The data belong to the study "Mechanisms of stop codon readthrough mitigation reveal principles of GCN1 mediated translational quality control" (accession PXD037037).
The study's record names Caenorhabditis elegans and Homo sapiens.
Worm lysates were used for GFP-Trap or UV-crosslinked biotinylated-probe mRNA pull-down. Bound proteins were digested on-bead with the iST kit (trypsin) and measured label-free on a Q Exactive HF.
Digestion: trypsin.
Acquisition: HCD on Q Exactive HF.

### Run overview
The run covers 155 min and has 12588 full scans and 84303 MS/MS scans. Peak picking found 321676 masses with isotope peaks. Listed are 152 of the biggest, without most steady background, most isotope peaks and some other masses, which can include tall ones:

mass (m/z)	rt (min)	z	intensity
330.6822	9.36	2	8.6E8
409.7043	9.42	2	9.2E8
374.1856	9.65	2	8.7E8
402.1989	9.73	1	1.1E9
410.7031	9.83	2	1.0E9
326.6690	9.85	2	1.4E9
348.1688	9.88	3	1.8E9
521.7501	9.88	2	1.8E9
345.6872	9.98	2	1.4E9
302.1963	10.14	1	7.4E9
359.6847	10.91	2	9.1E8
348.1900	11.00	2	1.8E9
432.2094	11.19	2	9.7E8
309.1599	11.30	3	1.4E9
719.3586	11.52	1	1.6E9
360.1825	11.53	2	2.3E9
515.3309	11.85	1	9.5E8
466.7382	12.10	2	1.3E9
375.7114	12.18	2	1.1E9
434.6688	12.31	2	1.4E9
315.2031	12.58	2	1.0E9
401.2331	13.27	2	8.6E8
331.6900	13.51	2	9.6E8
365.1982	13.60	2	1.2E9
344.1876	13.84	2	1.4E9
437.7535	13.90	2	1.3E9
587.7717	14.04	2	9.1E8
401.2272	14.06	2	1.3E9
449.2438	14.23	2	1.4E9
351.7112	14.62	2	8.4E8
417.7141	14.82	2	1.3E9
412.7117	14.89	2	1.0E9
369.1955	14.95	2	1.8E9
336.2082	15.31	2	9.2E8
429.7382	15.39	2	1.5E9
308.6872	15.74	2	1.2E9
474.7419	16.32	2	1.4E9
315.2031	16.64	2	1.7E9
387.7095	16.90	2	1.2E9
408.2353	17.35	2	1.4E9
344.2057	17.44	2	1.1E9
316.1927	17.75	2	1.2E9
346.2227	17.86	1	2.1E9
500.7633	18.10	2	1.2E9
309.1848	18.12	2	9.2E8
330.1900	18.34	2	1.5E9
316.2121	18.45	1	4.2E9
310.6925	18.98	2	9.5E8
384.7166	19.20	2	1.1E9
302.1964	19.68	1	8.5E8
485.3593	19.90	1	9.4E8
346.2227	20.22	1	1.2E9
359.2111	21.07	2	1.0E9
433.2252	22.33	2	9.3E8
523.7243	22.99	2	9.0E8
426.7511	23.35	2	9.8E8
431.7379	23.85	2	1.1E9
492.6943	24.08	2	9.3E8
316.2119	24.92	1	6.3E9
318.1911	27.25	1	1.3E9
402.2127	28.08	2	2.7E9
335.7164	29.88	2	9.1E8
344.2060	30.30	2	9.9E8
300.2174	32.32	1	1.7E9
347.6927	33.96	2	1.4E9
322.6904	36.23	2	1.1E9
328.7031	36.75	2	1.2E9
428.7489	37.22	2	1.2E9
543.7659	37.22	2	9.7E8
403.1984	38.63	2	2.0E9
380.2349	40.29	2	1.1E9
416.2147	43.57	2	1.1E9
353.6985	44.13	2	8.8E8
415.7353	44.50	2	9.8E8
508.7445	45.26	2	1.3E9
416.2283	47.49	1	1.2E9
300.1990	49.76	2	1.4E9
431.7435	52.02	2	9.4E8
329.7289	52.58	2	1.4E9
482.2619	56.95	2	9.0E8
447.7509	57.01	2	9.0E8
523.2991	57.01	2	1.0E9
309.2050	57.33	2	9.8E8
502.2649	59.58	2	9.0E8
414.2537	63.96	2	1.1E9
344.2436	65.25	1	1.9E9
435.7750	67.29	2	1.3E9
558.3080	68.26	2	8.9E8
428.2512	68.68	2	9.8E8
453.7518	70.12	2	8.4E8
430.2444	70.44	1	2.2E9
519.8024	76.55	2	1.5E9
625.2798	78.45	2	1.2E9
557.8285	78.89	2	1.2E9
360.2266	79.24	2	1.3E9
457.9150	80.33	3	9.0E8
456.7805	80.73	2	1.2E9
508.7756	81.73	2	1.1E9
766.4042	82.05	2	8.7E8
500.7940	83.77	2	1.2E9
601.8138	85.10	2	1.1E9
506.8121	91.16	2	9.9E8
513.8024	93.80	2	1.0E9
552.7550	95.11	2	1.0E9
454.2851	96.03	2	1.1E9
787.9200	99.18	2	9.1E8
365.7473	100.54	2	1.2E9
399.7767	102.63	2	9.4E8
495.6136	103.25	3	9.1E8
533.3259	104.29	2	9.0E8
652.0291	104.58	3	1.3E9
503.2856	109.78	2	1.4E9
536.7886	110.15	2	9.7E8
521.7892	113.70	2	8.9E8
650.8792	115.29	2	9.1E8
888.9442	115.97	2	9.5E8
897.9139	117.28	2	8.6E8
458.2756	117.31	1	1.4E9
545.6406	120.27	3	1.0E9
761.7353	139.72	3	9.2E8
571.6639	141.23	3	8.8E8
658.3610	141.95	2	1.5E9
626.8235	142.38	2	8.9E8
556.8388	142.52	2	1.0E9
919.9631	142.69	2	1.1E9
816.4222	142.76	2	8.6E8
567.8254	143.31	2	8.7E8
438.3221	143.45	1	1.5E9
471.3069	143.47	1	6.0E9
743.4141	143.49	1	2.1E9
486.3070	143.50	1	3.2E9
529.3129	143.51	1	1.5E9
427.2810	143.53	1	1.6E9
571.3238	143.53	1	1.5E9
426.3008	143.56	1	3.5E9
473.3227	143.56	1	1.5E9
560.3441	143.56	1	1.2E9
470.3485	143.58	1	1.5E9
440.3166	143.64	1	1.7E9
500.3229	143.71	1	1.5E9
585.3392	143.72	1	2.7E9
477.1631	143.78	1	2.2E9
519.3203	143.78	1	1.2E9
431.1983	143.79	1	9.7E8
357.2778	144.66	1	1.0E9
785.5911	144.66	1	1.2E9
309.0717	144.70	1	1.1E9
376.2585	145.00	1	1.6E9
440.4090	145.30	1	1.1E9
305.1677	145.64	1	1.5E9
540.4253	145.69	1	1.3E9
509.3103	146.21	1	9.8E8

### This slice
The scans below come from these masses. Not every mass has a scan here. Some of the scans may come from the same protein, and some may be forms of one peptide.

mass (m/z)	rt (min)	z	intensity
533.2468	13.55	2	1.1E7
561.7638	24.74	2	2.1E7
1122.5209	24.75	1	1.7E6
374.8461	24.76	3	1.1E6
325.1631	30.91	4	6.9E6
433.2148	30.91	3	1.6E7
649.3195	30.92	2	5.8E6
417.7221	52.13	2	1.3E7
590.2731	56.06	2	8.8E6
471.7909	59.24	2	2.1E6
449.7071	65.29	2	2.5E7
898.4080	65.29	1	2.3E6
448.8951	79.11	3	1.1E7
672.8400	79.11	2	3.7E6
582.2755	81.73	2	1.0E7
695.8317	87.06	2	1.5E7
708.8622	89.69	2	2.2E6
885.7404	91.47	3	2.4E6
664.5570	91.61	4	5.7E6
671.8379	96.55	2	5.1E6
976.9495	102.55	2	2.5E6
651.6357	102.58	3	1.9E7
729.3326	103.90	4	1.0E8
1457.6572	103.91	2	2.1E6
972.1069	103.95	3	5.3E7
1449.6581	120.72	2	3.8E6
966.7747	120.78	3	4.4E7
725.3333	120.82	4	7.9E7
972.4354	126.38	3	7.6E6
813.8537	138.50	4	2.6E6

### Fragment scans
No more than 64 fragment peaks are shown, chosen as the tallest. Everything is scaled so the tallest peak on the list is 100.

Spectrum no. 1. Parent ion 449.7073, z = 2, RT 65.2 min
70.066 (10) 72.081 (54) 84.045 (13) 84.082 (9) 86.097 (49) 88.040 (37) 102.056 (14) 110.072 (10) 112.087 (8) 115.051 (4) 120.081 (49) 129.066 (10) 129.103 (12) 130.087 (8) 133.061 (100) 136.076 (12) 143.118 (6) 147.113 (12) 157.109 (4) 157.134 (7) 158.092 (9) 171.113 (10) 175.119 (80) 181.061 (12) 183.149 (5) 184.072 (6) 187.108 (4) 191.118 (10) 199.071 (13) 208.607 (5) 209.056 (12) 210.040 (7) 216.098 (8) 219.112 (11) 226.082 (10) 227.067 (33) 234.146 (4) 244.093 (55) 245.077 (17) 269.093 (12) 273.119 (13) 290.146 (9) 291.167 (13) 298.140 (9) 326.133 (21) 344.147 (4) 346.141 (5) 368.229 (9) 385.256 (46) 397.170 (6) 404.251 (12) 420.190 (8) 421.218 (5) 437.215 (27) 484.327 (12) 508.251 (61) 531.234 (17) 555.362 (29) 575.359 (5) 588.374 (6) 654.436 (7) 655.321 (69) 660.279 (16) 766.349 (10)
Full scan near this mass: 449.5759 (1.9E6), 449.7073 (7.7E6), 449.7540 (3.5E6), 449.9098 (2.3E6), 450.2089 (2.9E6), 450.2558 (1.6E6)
Likeliest peptide: DQFAFDR
Assignment confidence: 0.98
From: Glucosidase II subunit alpha (aagr-3, Q9U3F8)
Peak identities:
84.045	immonium Q-NH3
88.040	a1
112.087	immonium R-NH3
120.081	immonium F
157.109	y1-H2O
158.092	y1-NH3
175.119	y1
191.118	internal FA-CO
216.098	a2
219.112	internal FA
226.082	b2-H2O
227.067	b2-NH3
244.093	b2
273.119	y2-NH3
290.146	y2
420.190	y3-NH3
437.215	y3
508.251	y4
655.321	y5
766.349	y6-NH3

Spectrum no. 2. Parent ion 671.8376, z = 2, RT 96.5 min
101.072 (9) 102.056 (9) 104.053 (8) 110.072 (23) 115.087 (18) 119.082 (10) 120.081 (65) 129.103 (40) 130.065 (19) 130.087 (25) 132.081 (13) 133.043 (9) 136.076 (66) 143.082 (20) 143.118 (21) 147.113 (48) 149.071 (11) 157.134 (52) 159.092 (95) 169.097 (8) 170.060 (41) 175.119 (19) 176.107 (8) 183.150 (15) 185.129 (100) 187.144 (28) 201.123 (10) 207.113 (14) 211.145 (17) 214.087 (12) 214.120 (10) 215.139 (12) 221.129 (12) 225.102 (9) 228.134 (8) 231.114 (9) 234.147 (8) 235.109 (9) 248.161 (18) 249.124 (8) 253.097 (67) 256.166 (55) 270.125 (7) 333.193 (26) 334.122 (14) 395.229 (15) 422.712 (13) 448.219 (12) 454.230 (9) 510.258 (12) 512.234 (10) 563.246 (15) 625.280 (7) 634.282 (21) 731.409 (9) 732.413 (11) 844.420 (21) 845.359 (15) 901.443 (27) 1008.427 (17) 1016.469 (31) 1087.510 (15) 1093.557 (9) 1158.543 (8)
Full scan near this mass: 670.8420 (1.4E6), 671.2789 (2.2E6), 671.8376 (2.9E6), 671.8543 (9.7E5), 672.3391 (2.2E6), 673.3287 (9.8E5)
Likeliest peptide: LAAAN(deam)GPLADDWK
Assignment confidence: 0.99
From: 26S proteasome non-ATPase regulatory subunit 13 (rpn-9, Q22253)
Peak identities:
115.087	internal AA-CO
129.103	y1-H2O
130.087	y1-NH3
143.082	internal AA
147.113	y1
157.134	a2
159.092	immonium W
183.150	internal PL-CO
185.129	b2
211.145	internal PL
214.120	internal AAA
256.166	b3
333.193	y2
422.712	y7++
448.219	y3
512.234	internal PLADD
563.246	y4
634.282	y5
844.420	y7
901.443	y8
1016.469	y9
1087.510	y10
1158.543	y11

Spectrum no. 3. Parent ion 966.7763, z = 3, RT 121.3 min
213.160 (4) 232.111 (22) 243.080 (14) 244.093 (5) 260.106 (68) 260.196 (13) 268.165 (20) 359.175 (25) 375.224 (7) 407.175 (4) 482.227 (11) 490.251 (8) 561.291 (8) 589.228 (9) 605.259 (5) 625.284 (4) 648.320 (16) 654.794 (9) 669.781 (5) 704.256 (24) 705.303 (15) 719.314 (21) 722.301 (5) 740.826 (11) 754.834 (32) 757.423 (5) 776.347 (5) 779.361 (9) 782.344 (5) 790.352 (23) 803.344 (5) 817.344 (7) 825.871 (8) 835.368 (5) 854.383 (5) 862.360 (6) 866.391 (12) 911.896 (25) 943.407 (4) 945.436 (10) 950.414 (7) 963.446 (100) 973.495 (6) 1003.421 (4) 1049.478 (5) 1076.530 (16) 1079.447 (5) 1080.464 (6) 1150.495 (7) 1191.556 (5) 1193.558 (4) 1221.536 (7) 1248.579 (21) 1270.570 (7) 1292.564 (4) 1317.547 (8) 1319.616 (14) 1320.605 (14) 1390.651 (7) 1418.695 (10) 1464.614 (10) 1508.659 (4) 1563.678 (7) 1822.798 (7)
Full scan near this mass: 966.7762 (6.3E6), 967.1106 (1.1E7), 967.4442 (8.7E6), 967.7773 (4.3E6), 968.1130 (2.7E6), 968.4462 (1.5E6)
Likeliest peptide: VC(cam)VFGDQHHLDEAAAGDIPSMSADDLK
Assignment confidence: 0.99
From: Large ribosomal subunit protein uL1 (rpl-10a, Q9N4I4)
Peak identities:
232.111	a2
244.093	internal DQ
260.106	b2
260.196	y2
359.175	b3
375.224	y3
407.175	internal C(cam)VF
482.227	y9++
490.251	y4
561.291	y5
589.228	internal PSMSAD
648.320	y6
654.794	b11++
719.314	b12++
754.834	b13++
779.361	y7
790.352	b14++
825.871	b15++
854.383	b16++
866.391	y8
911.896	b17++
943.407	b8
945.436	y9-H2O
963.446	y9
1076.530	y10
1080.464	b9
1191.556	y11
1193.558	b10
1248.579	y12
1270.570	y24++
1319.616	y13
1390.651	y14
1508.659	b13
1822.798	b17

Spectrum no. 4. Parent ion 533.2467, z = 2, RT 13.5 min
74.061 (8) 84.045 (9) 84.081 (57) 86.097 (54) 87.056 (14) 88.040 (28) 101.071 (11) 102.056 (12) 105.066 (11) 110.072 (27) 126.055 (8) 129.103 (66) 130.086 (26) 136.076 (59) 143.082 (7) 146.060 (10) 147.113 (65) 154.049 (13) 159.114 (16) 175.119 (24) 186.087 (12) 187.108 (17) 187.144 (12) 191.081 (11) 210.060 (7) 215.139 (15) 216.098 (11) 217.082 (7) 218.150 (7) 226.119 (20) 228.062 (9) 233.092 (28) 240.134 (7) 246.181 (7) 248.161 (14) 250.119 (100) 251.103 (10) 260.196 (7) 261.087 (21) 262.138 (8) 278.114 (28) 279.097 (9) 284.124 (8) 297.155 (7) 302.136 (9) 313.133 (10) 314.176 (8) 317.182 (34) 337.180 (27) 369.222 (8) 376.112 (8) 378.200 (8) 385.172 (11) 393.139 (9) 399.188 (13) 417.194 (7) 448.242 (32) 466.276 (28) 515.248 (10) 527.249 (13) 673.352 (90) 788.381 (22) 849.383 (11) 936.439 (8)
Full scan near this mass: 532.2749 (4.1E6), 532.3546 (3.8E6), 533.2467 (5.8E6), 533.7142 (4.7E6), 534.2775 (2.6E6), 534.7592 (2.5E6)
Likeliest peptide: NYDPQK(cm)DK
Assignment confidence: 0.75
Not ruled out: something unlisted, 0.25
From: Large ribosomal subunit protein uL1 (rpl-10a, Q9N4I4) (or a close relative), if the peptide is right
Peak identities:
84.045	immonium Q-NH3
84.081	immonium K-NH3
87.056	a1
88.040	immonium D
101.071	immonium Q
129.103	y1-H2O
130.086	y1-NH3
136.076	immonium Y
147.113	y1
250.119	a2
261.087	b2-NH3
262.138	y2
278.114	b2
337.180	y5++
376.112	b3-NH3
393.139	b3
448.242	y3
527.249	internal DPQK(cm)
673.352	y5
788.381	y6

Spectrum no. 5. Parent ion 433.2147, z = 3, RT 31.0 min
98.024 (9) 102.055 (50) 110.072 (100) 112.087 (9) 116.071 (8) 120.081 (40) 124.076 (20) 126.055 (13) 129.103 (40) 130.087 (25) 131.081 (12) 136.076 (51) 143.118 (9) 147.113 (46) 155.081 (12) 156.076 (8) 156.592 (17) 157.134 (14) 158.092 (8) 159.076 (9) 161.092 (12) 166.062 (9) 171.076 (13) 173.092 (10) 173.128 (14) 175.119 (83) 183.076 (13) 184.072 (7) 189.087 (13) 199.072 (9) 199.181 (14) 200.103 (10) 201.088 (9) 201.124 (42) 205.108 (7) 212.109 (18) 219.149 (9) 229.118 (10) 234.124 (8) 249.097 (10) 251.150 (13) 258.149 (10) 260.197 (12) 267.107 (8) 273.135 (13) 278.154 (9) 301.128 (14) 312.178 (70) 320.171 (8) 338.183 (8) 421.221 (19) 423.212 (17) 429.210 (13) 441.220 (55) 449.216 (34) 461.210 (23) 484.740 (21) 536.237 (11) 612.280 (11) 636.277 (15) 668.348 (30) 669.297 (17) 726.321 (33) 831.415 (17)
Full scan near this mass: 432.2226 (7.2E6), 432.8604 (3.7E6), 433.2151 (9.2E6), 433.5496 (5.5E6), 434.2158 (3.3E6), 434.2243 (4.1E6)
Likeliest peptide: ESIHYGGIEHR
Assignment confidence: 0.99
From: Glucosidase II subunit alpha (aagr-3, Q9U3F8)
Peak identities:
102.055	a1
110.072	immonium H
112.087	immonium R-NH3
136.076	immonium Y
156.592	y2++
158.092	y1-NH3
173.128	internal SI-CO
175.119	y1
189.087	a2
199.072	b2-H2O
201.124	internal SI
212.109	y3-H2O++
249.097	internal EH-H2O
251.150	internal IH
267.107	internal EH
273.135	internal HY-CO
301.128	internal HY
312.178	y2
320.171	internal SIH-H2O
338.183	internal SIH
423.212	y3-H2O
429.210	b8++
441.220	y3
449.216	b4-H2O
484.740	y8++
612.280	b5-H2O
668.348	y6
669.297	b6-H2O
726.321	b7-H2O
831.415	y7

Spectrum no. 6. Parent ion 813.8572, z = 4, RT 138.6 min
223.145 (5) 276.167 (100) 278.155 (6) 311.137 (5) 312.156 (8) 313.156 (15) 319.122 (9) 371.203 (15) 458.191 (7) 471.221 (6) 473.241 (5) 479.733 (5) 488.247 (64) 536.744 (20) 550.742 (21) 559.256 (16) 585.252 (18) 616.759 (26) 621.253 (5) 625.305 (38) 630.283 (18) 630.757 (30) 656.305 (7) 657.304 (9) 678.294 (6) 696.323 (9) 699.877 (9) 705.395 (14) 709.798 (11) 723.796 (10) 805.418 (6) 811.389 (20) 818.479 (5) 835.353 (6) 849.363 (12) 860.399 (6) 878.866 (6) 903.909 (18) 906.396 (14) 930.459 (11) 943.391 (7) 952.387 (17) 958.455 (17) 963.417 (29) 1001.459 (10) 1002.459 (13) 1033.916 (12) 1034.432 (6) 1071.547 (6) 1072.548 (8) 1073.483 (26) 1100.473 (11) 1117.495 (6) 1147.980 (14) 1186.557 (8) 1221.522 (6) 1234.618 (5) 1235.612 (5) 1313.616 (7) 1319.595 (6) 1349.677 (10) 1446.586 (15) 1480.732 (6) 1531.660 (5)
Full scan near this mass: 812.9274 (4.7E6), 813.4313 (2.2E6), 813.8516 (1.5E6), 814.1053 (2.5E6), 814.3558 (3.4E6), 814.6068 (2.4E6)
Likeliest peptide: RVDGSDFEGHC(cam)WPGSSEYLDFWHPDTR
Assignment confidence: 0.99
From: Glucosidase II subunit alpha (aagr-3, Q9U3F8)
Peak identities:
276.167	y2
313.156	y5++
371.203	b3
458.191	internal PGSSE
471.221	y4-NH3
479.733	y7++
488.247	y4
550.742	b10++
621.253	internal PGSSEY
625.305	y5
630.283	b6
630.757	b11++
723.796	b12++
811.389	y6
835.353	b15-H2O++
878.866	b16-H2O++
903.909	y15++
906.396	b8
943.391	b17-H2O++
952.387	b17++
958.455	y7
963.417	b9
1033.916	b18++
1073.483	y8
1100.473	b10
1147.980	b20++
1186.557	y9
1446.586	b12

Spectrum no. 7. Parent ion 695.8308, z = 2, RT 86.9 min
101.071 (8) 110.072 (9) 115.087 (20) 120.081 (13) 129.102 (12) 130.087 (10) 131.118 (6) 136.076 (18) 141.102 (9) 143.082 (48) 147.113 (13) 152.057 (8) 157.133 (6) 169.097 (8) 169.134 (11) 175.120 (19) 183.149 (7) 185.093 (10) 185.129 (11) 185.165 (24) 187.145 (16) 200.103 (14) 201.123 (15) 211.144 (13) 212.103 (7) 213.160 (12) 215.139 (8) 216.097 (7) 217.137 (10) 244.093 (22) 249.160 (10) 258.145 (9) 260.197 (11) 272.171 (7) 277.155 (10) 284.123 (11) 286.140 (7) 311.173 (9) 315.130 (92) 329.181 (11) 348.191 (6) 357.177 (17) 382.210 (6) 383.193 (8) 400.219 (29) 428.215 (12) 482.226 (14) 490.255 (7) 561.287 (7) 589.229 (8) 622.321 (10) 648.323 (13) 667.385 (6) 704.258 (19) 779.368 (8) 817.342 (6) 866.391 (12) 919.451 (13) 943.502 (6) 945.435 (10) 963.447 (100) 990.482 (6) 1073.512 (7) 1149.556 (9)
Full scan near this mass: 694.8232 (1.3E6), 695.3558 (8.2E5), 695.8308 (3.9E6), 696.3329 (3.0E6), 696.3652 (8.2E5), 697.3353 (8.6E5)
Compared with scan 3, the neutral mass is about 1507.66 Da lighter. Shared peaks include scan 3's y2, y4, y5, y6, y7, y8, y9 and y9++. Shifted by that mass: scan 3's b17 to 315.130 (b4 here).
Likeliest peptide: AAGDIPSMSADDLK
Assignment confidence: 0.99
From: Large ribosomal subunit protein uL1 (rpl-10a, Q9N4I4)
Peak identities:
115.087	a2
129.102	y1-H2O
130.087	y1-NH3
143.082	b2
147.113	y1
183.149	internal IP-CO
185.093	internal PS
200.103	b3
211.144	internal IP
244.093	internal AGD
260.197	y2
286.140	internal GDI
315.130	b4
357.177	internal AGDI
383.193	internal GDIP
400.219	a5
428.215	b5
482.226	y9++
490.255	y4
561.287	y5
589.229	internal PSMSAD
648.323	y6
779.368	y7
866.391	y8
945.435	y9-H2O
963.447	y9

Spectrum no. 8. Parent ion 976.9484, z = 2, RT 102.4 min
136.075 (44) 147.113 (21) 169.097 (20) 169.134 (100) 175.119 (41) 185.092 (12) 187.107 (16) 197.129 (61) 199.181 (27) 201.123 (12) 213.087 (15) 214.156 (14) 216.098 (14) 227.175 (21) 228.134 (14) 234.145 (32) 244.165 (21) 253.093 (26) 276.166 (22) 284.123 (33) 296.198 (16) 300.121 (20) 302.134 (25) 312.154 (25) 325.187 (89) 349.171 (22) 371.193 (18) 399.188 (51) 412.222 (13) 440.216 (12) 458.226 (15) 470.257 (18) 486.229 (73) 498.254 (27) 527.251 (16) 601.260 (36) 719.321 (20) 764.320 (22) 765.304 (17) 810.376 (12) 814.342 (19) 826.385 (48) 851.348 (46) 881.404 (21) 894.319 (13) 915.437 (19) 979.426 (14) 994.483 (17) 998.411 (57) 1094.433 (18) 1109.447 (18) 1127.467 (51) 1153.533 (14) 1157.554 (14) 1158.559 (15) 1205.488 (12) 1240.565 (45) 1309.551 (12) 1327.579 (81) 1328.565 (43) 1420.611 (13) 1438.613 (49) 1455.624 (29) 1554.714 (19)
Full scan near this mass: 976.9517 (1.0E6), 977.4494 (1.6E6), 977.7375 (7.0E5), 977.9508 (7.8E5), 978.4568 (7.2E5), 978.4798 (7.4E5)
Likeliest peptide: VSDPVQSLEFSYDHDSK
Assignment confidence: 0.99
From: Glucosidase II subunit alpha (aagr-3, Q9U3F8)
Peak identities:
136.075	immonium Y
147.113	y1
169.097	b2-H2O
169.134	internal PV-CO
185.092	internal DP-CO
187.107	b2
197.129	internal PV
201.123	internal SL
213.087	internal DP
216.098	internal QS
228.134	internal VQ
234.145	y2
253.093	internal DH
284.123	b3-H2O
300.121	internal SDP
302.134	b3
312.154	internal DPV
325.187	internal PVQ
349.171	y3
371.193	a4
399.188	b4
412.222	internal PVQS
440.216	internal DPVQ
458.226	internal QSLE
470.257	a5
486.229	y4
498.254	b5
601.260	y5
719.321	y12-H2O++
764.320	y6
826.385	y14++
851.348	y7
998.411	y8
1109.447	y9-H2O
1127.467	y9
1240.565	y10
1309.551	y11-H2O
1327.579	y11
1438.613	y12-NH3
1455.624	y12
1554.714	y13

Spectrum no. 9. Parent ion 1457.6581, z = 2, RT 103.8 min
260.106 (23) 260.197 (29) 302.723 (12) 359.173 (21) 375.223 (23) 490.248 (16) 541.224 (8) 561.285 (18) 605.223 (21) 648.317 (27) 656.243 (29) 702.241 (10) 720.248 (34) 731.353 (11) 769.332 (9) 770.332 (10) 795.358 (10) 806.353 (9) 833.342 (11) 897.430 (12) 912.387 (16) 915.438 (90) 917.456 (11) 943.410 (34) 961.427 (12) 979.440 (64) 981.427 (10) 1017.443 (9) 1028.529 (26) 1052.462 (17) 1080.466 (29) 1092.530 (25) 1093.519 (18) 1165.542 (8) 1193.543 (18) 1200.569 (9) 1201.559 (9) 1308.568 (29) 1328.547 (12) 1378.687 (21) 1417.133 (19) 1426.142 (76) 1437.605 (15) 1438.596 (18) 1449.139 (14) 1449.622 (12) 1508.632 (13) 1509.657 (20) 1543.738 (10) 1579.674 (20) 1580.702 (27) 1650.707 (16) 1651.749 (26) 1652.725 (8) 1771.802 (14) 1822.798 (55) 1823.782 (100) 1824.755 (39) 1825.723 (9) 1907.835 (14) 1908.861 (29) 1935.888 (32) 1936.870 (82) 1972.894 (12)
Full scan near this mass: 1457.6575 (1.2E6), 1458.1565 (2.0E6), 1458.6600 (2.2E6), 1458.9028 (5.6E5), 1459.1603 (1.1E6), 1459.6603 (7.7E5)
Against scan 3, this peptide measures about 15.99 Da heavier. Recurring here: that scan's b10, b13, b17, y2, y3, y4, y5 and y6. Shifted by that mass: that scan's y7 to 795.358, y9 to 979.440, y10 to 1092.530.
Likeliest peptide: VC(cam)VFGDQHHLDEAAAGDIPSM(ox)SADDLK
Assignment confidence: 0.99
From: Large ribosomal subunit protein uL1 (rpl-10a, Q9N4I4)
Peak identities:
260.106	b2
260.197	y2
359.173	b3
375.223	y3
490.248	y4
561.285	y5
605.223	internal PSM(ox)SAD
648.317	y6
731.353	y7-CH4SO
795.358	y7
806.353	b7
915.438	y9-CH4SO
943.410	b8
961.427	y9-H2O
979.440	y9
1028.529	y10-CH4SO
1080.466	b9
1092.530	y10
1193.543	b10
1200.569	y12-CH4SO
1308.568	b11
1437.605	b12
1449.139	precursor-NH3++
1508.632	b13
1579.674	b14
1650.707	b15
1822.798	b17
1935.888	b18

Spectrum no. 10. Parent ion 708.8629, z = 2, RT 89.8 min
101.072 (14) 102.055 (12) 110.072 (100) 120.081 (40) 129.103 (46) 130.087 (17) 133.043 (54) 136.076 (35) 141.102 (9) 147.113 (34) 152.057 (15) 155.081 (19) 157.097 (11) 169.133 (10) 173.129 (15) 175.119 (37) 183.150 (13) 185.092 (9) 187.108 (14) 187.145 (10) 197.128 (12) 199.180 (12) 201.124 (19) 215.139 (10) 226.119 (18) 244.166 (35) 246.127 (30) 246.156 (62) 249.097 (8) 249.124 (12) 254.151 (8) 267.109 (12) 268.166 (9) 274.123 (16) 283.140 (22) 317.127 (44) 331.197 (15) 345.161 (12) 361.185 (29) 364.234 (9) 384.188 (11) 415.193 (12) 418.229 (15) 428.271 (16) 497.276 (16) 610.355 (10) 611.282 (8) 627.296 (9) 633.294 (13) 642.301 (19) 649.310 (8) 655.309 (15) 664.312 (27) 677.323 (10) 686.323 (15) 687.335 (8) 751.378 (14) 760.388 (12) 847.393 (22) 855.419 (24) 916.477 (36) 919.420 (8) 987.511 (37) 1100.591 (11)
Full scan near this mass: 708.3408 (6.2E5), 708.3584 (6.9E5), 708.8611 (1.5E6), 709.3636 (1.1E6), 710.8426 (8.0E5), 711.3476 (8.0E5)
Likeliest peptide: GVC(cam)LAGVNDISSPK
Assignment confidence: 0.99
From: Calcineurin-like phosphoesterase domain-containing protein (CELE_T23G7.2, Q22704)
Peak identities:
129.103	a2
130.087	y1-NH3
133.043	immonium C(cam)
147.113	y1
157.097	b2
244.166	y2
317.127	b3
331.197	y3
345.161	internal C(cam)LA
418.229	y4
760.388	y7
916.477	y9
987.511	y10
1100.591	y11

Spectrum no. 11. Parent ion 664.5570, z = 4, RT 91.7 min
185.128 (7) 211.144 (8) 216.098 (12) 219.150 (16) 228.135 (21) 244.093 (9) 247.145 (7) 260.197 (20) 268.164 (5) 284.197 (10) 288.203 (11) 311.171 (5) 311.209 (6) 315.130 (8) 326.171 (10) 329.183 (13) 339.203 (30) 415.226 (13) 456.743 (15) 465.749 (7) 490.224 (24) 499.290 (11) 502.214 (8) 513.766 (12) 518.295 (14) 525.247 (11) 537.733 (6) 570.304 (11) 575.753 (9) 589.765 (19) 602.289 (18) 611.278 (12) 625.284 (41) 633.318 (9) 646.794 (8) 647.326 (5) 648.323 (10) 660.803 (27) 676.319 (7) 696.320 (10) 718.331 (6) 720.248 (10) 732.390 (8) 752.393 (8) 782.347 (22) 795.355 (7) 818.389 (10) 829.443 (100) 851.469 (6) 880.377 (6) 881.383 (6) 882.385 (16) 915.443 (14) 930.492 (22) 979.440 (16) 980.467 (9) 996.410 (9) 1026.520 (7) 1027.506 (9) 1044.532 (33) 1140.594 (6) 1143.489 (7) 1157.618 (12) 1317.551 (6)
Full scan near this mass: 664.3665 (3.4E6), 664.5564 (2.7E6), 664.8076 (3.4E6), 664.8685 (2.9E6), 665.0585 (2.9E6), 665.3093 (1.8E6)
Compared with scan 9, this peptide measures about 259.10 Da lighter. Shared peaks include scan 9's y2, y6, y7 and y9.
Likeliest peptide: VFGDQHHLDEAAAGDIPSM(ox)SADDLK
Assignment confidence: 0.99
From: Large ribosomal subunit protein uL1 (rpl-10a, Q9N4I4)
Peak identities:
219.150	a2
244.093	internal AGD
247.145	b2
260.197	y2
315.130	internal AAGD
326.171	internal DIP
490.224	y9++
525.247	b9++
589.765	b10++
625.284	b11++
648.323	y6
660.803	b12++
696.320	b13++
782.347	b15++
795.355	y7
818.389	y8-CH4SO
882.385	y8
915.443	y9-CH4SO
979.440	y9

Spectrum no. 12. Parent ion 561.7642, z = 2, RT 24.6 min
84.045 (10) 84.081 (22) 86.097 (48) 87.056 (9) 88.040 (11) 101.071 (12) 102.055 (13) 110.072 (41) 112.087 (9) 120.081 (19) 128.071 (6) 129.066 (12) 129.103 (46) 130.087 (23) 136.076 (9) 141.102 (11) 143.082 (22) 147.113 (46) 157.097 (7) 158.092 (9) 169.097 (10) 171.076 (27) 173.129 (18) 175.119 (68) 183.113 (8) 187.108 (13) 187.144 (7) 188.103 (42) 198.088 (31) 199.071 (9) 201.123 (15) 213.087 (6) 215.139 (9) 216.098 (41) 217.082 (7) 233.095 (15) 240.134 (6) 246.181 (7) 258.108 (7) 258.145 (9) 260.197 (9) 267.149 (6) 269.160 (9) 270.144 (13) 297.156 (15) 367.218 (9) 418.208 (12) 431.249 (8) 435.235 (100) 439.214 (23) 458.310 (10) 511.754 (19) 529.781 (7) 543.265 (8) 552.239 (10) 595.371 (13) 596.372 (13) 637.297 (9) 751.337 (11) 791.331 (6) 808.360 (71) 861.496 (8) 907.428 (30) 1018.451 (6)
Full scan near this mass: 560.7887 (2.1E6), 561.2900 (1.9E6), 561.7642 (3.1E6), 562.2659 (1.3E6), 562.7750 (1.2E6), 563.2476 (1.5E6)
Likeliest peptide: NTVGNSDPYR
Assignment confidence: 0.99
From: Glucosidase II subunit alpha (aagr-3, Q9U3F8)
Peak identities:
87.056	a1
88.040	immonium D
112.087	immonium R-NH3
129.103	internal VG-CO
136.076	immonium Y
157.097	internal VG
158.092	y1-NH3
173.129	internal TV-CO
175.119	y1
183.113	internal TV-H2O
188.103	a2
198.088	b2-H2O
199.071	b2-NH3
201.123	internal TV
213.087	internal DP
216.098	b2
240.134	internal TVG-H2O
258.145	internal TVG
297.156	b3-H2O
418.208	y3-NH3
435.235	y3
637.297	y5
751.337	y6
791.331	y7-NH3
808.360	y7
907.428	y8

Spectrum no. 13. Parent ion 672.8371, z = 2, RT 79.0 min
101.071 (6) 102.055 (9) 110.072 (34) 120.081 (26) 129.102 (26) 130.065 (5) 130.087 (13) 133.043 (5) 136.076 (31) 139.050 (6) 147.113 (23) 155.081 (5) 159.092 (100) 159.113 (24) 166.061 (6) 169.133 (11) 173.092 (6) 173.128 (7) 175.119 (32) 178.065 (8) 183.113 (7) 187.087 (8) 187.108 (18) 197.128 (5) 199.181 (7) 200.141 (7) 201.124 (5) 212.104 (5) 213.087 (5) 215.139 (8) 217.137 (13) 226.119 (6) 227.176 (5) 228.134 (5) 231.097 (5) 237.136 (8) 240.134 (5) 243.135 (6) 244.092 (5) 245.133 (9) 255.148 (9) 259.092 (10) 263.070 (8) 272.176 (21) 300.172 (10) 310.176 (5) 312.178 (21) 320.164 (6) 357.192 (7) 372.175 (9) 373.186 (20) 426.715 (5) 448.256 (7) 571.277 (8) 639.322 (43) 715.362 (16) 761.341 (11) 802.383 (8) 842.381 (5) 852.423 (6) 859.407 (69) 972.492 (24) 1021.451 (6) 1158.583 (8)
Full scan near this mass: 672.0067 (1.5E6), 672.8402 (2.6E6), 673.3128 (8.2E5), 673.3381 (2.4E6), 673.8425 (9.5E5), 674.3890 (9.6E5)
Likeliest peptide: SVWLGYPTEHR
Assignment confidence: 0.99
From: Translocating chain-associated membrane protein (tram-1, Q9XXK7)
Peak identities:
102.055	immonium E
110.072	immonium H
136.076	immonium Y
159.092	immonium W
159.113	a2
175.119	y1
187.108	b2
213.087	internal TE-H2O
231.097	internal TE
272.176	internal WL-CO
300.172	internal WL
312.178	y2
320.164	y5++
357.192	internal WLG
373.186	b3
571.277	y9-NH3++
639.322	y5
802.383	y6
842.381	y7-NH3
859.407	y7
972.492	y8

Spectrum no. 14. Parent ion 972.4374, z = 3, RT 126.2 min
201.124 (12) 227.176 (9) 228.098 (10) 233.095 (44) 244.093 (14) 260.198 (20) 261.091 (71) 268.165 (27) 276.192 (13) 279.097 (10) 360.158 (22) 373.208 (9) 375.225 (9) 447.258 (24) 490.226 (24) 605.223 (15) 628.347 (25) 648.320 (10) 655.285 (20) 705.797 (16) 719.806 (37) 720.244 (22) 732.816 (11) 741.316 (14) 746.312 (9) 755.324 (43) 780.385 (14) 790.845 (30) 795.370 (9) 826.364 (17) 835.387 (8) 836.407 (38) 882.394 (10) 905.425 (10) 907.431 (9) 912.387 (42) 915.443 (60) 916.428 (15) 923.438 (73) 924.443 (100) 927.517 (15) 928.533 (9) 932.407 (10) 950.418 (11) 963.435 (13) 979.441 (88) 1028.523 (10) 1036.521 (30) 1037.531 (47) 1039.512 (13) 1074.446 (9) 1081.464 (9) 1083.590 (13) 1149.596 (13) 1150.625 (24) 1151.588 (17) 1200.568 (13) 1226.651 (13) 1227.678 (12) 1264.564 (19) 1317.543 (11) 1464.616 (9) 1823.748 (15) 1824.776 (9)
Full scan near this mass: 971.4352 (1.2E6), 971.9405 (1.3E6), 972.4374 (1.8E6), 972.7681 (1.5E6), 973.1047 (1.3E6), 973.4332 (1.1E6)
Likeliest peptide: unknown

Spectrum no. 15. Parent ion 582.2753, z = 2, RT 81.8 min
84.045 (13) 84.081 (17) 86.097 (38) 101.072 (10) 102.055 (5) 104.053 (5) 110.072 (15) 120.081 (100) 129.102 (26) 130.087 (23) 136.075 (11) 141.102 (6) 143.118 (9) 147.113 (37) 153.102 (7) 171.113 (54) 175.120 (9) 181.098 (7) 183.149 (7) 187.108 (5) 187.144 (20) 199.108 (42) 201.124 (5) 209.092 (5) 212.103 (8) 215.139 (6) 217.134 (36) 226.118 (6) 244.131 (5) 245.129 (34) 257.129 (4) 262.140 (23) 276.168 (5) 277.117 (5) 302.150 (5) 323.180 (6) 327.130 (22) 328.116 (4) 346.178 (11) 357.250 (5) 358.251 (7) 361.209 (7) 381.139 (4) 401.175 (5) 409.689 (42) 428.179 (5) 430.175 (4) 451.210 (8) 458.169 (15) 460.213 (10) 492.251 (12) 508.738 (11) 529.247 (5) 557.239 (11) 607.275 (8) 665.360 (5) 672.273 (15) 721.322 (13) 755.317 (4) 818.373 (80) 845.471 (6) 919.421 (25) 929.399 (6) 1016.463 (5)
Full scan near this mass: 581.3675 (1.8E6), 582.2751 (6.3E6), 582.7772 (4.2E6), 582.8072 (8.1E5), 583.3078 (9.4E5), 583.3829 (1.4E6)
Likeliest peptide: FPTPNDMVDK
Assignment confidence: 0.99
From: Glucosidase II subunit alpha (aagr-3, Q9U3F8)
Peak identities:
84.081	immonium K-NH3
104.053	immonium M
120.081	immonium F
129.102	y1-H2O
130.087	y1-NH3
147.113	y1
171.113	internal PT-CO
181.098	internal PT-H2O
199.108	internal PT
212.103	internal PN
217.134	a2
244.131	y2-H2O
245.129	b2
262.140	y2
327.130	internal PND
346.178	b3
361.209	y3
401.175	y7-NH3++
409.689	y7++
428.179	internal TPND
451.210	y8-H2O++
458.169	internal PNDM
460.213	y8++
492.251	y4
508.738	y9++
557.239	internal PNDMV
607.275	y5
721.322	y6
818.373	y7
919.421	y8
1016.463	y9

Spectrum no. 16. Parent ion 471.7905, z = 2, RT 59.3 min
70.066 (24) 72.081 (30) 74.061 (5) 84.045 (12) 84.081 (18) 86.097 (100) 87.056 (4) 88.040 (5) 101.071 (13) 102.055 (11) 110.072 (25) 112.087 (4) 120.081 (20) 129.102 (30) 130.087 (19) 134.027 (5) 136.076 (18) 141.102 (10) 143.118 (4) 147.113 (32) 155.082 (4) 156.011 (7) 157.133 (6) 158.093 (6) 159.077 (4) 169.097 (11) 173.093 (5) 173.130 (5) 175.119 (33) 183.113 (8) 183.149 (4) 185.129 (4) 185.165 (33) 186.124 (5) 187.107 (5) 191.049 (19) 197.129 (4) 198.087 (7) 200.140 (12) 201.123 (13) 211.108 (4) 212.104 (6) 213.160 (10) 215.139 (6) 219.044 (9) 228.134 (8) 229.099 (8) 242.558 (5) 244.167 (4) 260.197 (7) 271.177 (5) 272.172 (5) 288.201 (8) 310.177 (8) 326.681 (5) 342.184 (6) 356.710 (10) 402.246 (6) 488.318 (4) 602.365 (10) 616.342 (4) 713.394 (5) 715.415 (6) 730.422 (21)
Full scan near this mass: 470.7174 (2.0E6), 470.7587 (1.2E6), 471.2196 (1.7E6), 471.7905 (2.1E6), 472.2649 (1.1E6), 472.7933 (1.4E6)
Likeliest peptide: LVQNSLIR
Assignment confidence: 0.99
From: Probable urocanate hydratase (Y51H4A.7, Q9NAE2)
Peak identities:
72.081	immonium V
84.045	immonium Q-NH3
86.097	immonium L/I
87.056	immonium N
101.071	immonium Q
112.087	immonium R-NH3
158.093	y1-NH3
175.119	y1
185.165	a2
213.160	b2
271.177	y2-NH3
288.201	y2
356.710	y6-H2O++
488.318	y4
602.365	y5
713.394	y6-NH3
730.422	y6

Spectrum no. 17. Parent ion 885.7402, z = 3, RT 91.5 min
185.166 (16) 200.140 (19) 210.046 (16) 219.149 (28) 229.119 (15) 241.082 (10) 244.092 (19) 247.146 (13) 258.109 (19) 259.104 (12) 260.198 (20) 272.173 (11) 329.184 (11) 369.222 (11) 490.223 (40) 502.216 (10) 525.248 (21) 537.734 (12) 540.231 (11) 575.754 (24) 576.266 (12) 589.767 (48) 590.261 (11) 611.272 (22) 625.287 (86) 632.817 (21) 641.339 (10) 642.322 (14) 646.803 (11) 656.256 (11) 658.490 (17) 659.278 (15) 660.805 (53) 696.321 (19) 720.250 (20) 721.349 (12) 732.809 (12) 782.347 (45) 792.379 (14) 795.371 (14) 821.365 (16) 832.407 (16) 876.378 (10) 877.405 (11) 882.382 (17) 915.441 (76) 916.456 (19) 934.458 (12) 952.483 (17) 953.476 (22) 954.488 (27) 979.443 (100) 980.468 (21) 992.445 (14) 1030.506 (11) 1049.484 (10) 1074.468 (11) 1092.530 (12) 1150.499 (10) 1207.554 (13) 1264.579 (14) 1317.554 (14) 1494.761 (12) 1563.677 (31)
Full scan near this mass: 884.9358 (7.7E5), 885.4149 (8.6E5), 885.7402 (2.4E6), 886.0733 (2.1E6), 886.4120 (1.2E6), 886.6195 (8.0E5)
The same neutral mass as scan 11, in a different charge state and at about the same time. The peaks in common include scan 11's b11++, b12++, b13++, b15++, y2, y8, y9 and y9++.
Likeliest peptide: VFGDQHHLDEAAAGDIPSM(ox)SADDLK
Assignment confidence: 0.98
From: Large ribosomal subunit protein uL1 (rpl-10a, Q9N4I4)
Peak identities:
219.149	a2
229.119	internal LD
244.092	internal DQ
247.146	b2
260.198	y2
490.223	y9++
525.248	b9++
589.767	b10++
625.287	b11++
660.805	b12++
696.321	b13++
782.347	b15++
821.365	b7
882.382	y8
915.441	y9-CH4SO
916.456	b8-H2O
934.458	b8
979.443	y9
1049.484	b9
1092.530	y10
1207.554	y11
1264.579	y12
1563.677	b15

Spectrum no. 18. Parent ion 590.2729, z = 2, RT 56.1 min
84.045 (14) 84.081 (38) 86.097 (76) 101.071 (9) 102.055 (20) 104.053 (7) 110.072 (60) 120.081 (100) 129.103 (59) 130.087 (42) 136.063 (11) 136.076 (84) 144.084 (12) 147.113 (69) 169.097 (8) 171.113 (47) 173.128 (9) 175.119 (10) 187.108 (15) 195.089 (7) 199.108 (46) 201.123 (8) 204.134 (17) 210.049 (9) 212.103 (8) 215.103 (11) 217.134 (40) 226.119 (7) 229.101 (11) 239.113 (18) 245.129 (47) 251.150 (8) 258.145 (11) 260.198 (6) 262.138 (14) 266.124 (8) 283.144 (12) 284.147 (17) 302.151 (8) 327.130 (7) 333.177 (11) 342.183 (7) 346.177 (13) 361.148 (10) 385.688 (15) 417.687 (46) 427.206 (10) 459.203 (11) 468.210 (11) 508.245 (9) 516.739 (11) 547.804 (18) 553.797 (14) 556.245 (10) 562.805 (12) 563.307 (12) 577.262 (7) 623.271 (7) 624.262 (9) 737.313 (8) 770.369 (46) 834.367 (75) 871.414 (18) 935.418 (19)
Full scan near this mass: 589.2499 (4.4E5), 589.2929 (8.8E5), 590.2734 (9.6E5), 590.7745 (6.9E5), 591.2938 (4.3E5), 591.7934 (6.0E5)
Against scan 15, this peptide measures about 16.00 Da heavier. Shared peaks include that scan's b2, b3, y1 and y2. Shifted by that mass, divided by the ion's charge: that scan's y4 to 508.245, y5 to 623.271, y6 to 737.313, y7 to 834.367, y7++ to 417.687.
Likeliest peptide: FPTPNDM(ox)VDK
Assignment confidence: 0.99
From: Glucosidase II subunit alpha (aagr-3, Q9U3F8)
Peak identities:
84.081	immonium K-NH3
104.053	immonium M
120.081	immonium F
129.103	y1-H2O
130.087	y1-NH3
147.113	y1
217.134	a2
245.129	b2
262.138	y2
327.130	internal PND
346.177	b3
385.688	y7-CH4SO++
417.687	y7++
459.203	y8-H2O++
468.210	y8++
508.245	y4
516.739	y9++
623.271	y5
737.313	y6
770.369	y7-CH4SO
834.367	y7
871.414	y8-CH4SO
935.418	y8

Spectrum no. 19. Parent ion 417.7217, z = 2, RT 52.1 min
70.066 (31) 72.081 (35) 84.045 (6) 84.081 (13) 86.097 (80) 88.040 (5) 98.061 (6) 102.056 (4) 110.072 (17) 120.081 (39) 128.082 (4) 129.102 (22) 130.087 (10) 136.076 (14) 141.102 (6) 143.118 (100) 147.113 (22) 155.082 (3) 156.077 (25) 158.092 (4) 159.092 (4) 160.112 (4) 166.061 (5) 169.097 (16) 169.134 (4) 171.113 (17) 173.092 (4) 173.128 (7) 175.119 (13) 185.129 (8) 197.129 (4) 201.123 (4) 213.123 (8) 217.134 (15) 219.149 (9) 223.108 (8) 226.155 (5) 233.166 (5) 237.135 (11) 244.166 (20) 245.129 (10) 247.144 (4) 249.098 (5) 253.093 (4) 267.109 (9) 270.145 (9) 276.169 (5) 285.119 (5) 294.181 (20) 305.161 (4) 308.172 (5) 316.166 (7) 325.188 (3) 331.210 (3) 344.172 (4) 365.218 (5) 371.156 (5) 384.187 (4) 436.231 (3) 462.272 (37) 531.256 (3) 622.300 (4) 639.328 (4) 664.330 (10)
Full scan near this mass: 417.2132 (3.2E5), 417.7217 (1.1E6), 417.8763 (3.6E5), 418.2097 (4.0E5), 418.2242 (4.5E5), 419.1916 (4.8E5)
Likeliest peptide: GLSDPAFK
Assignment confidence: 0.98
From: Translocating chain-associated membrane protein (tram-1, Q9XXK7)
Peak identities:
70.066	immonium P
84.081	immonium K-NH3
86.097	immonium L/I
88.040	immonium D
120.081	immonium F
129.102	y1-H2O
130.087	y1-NH3
141.102	internal PA-CO
143.118	a2
147.113	y1
169.097	internal PA
171.113	b2
173.128	internal LS-CO
201.123	internal LS
276.169	y2-H2O
294.181	y2
316.166	internal PAF
365.218	y3
371.156	internal SDPA
462.272	y4
664.330	y6

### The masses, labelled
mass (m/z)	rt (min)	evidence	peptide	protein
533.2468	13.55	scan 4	NYDPQK(cm)DK (uncertain)	rpl-10a (or a close relative), if the peptide is right
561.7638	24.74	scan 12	NTVGNSDPYR	aagr-3
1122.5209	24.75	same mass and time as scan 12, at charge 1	NTVGNSDPYR	aagr-3
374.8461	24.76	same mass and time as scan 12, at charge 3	NTVGNSDPYR	aagr-3
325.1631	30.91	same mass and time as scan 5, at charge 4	ESIHYGGIEHR	aagr-3
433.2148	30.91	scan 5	ESIHYGGIEHR	aagr-3
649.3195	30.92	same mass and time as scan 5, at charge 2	ESIHYGGIEHR	aagr-3
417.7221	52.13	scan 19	GLSDPAFK	tram-1
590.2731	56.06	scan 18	FPTPNDM(ox)VDK	aagr-3
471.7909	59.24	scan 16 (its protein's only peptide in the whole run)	LVQNSLIR	Y51H4A.7 (rests on one peptide)
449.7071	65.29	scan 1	DQFAFDR	aagr-3
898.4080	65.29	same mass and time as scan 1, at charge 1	DQFAFDR	aagr-3
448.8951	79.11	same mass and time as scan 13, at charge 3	SVWLGYPTEHR	tram-1
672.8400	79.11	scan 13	SVWLGYPTEHR	tram-1
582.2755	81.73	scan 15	FPTPNDMVDK	aagr-3
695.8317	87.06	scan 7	AAGDIPSMSADDLK	rpl-10a
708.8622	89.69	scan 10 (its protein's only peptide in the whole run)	GVC(cam)LAGVNDISSPK	Calcineurin-like phosphoesterase domain-containing protein (Q22704) (rests on one peptide)
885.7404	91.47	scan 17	VFGDQHHLDEAAAGDIPSM(ox)SADDLK	rpl-10a
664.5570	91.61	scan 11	VFGDQHHLDEAAAGDIPSM(ox)SADDLK	rpl-10a
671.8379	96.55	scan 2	LAAAN(deam)GPLADDWK	rpn-9
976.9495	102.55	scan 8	VSDPVQSLEFSYDHDSK	aagr-3
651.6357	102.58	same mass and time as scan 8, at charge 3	VSDPVQSLEFSYDHDSK	aagr-3
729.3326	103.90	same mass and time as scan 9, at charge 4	VC(cam)VFGDQHHLDEAAAGDIPSM(ox)SADDLK	rpl-10a
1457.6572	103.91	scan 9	VC(cam)VFGDQHHLDEAAAGDIPSM(ox)SADDLK	rpl-10a
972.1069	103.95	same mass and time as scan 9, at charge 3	VC(cam)VFGDQHHLDEAAAGDIPSM(ox)SADDLK	rpl-10a
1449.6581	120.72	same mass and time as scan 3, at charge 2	VC(cam)VFGDQHHLDEAAAGDIPSMSADDLK	rpl-10a
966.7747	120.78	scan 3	VC(cam)VFGDQHHLDEAAAGDIPSMSADDLK	rpl-10a
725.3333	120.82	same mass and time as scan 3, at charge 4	VC(cam)VFGDQHHLDEAAAGDIPSMSADDLK	rpl-10a
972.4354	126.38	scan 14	unknown	-
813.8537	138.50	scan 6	RVDGSDFEGHC(cam)WPGSSEYLDFWHPDTR	aagr-3

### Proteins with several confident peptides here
- Scans 1, 5, 6, 8, 12, 15 and 18: 6 peptides of Glucosidase II subunit alpha (aagr-3, Q9U3F8). These scans cover residues 228-237, 406-415, 452-478, 483-489, 519-529 and 873-889 of its 910 residues.
- Scans 3, 7, 9, 11 and 17: 3 peptides of Large ribosomal subunit protein uL1 (rpl-10a, Q9N4I4). These scans cover residues 64-90 of its 216 residues. Scan 4 may belong here too.
- Scans 13 and 19: 2 peptides of Translocating chain-associated membrane protein (tram-1, Q9XXK7). These scans cover residues 160-170 and 257-264 of its 373 residues.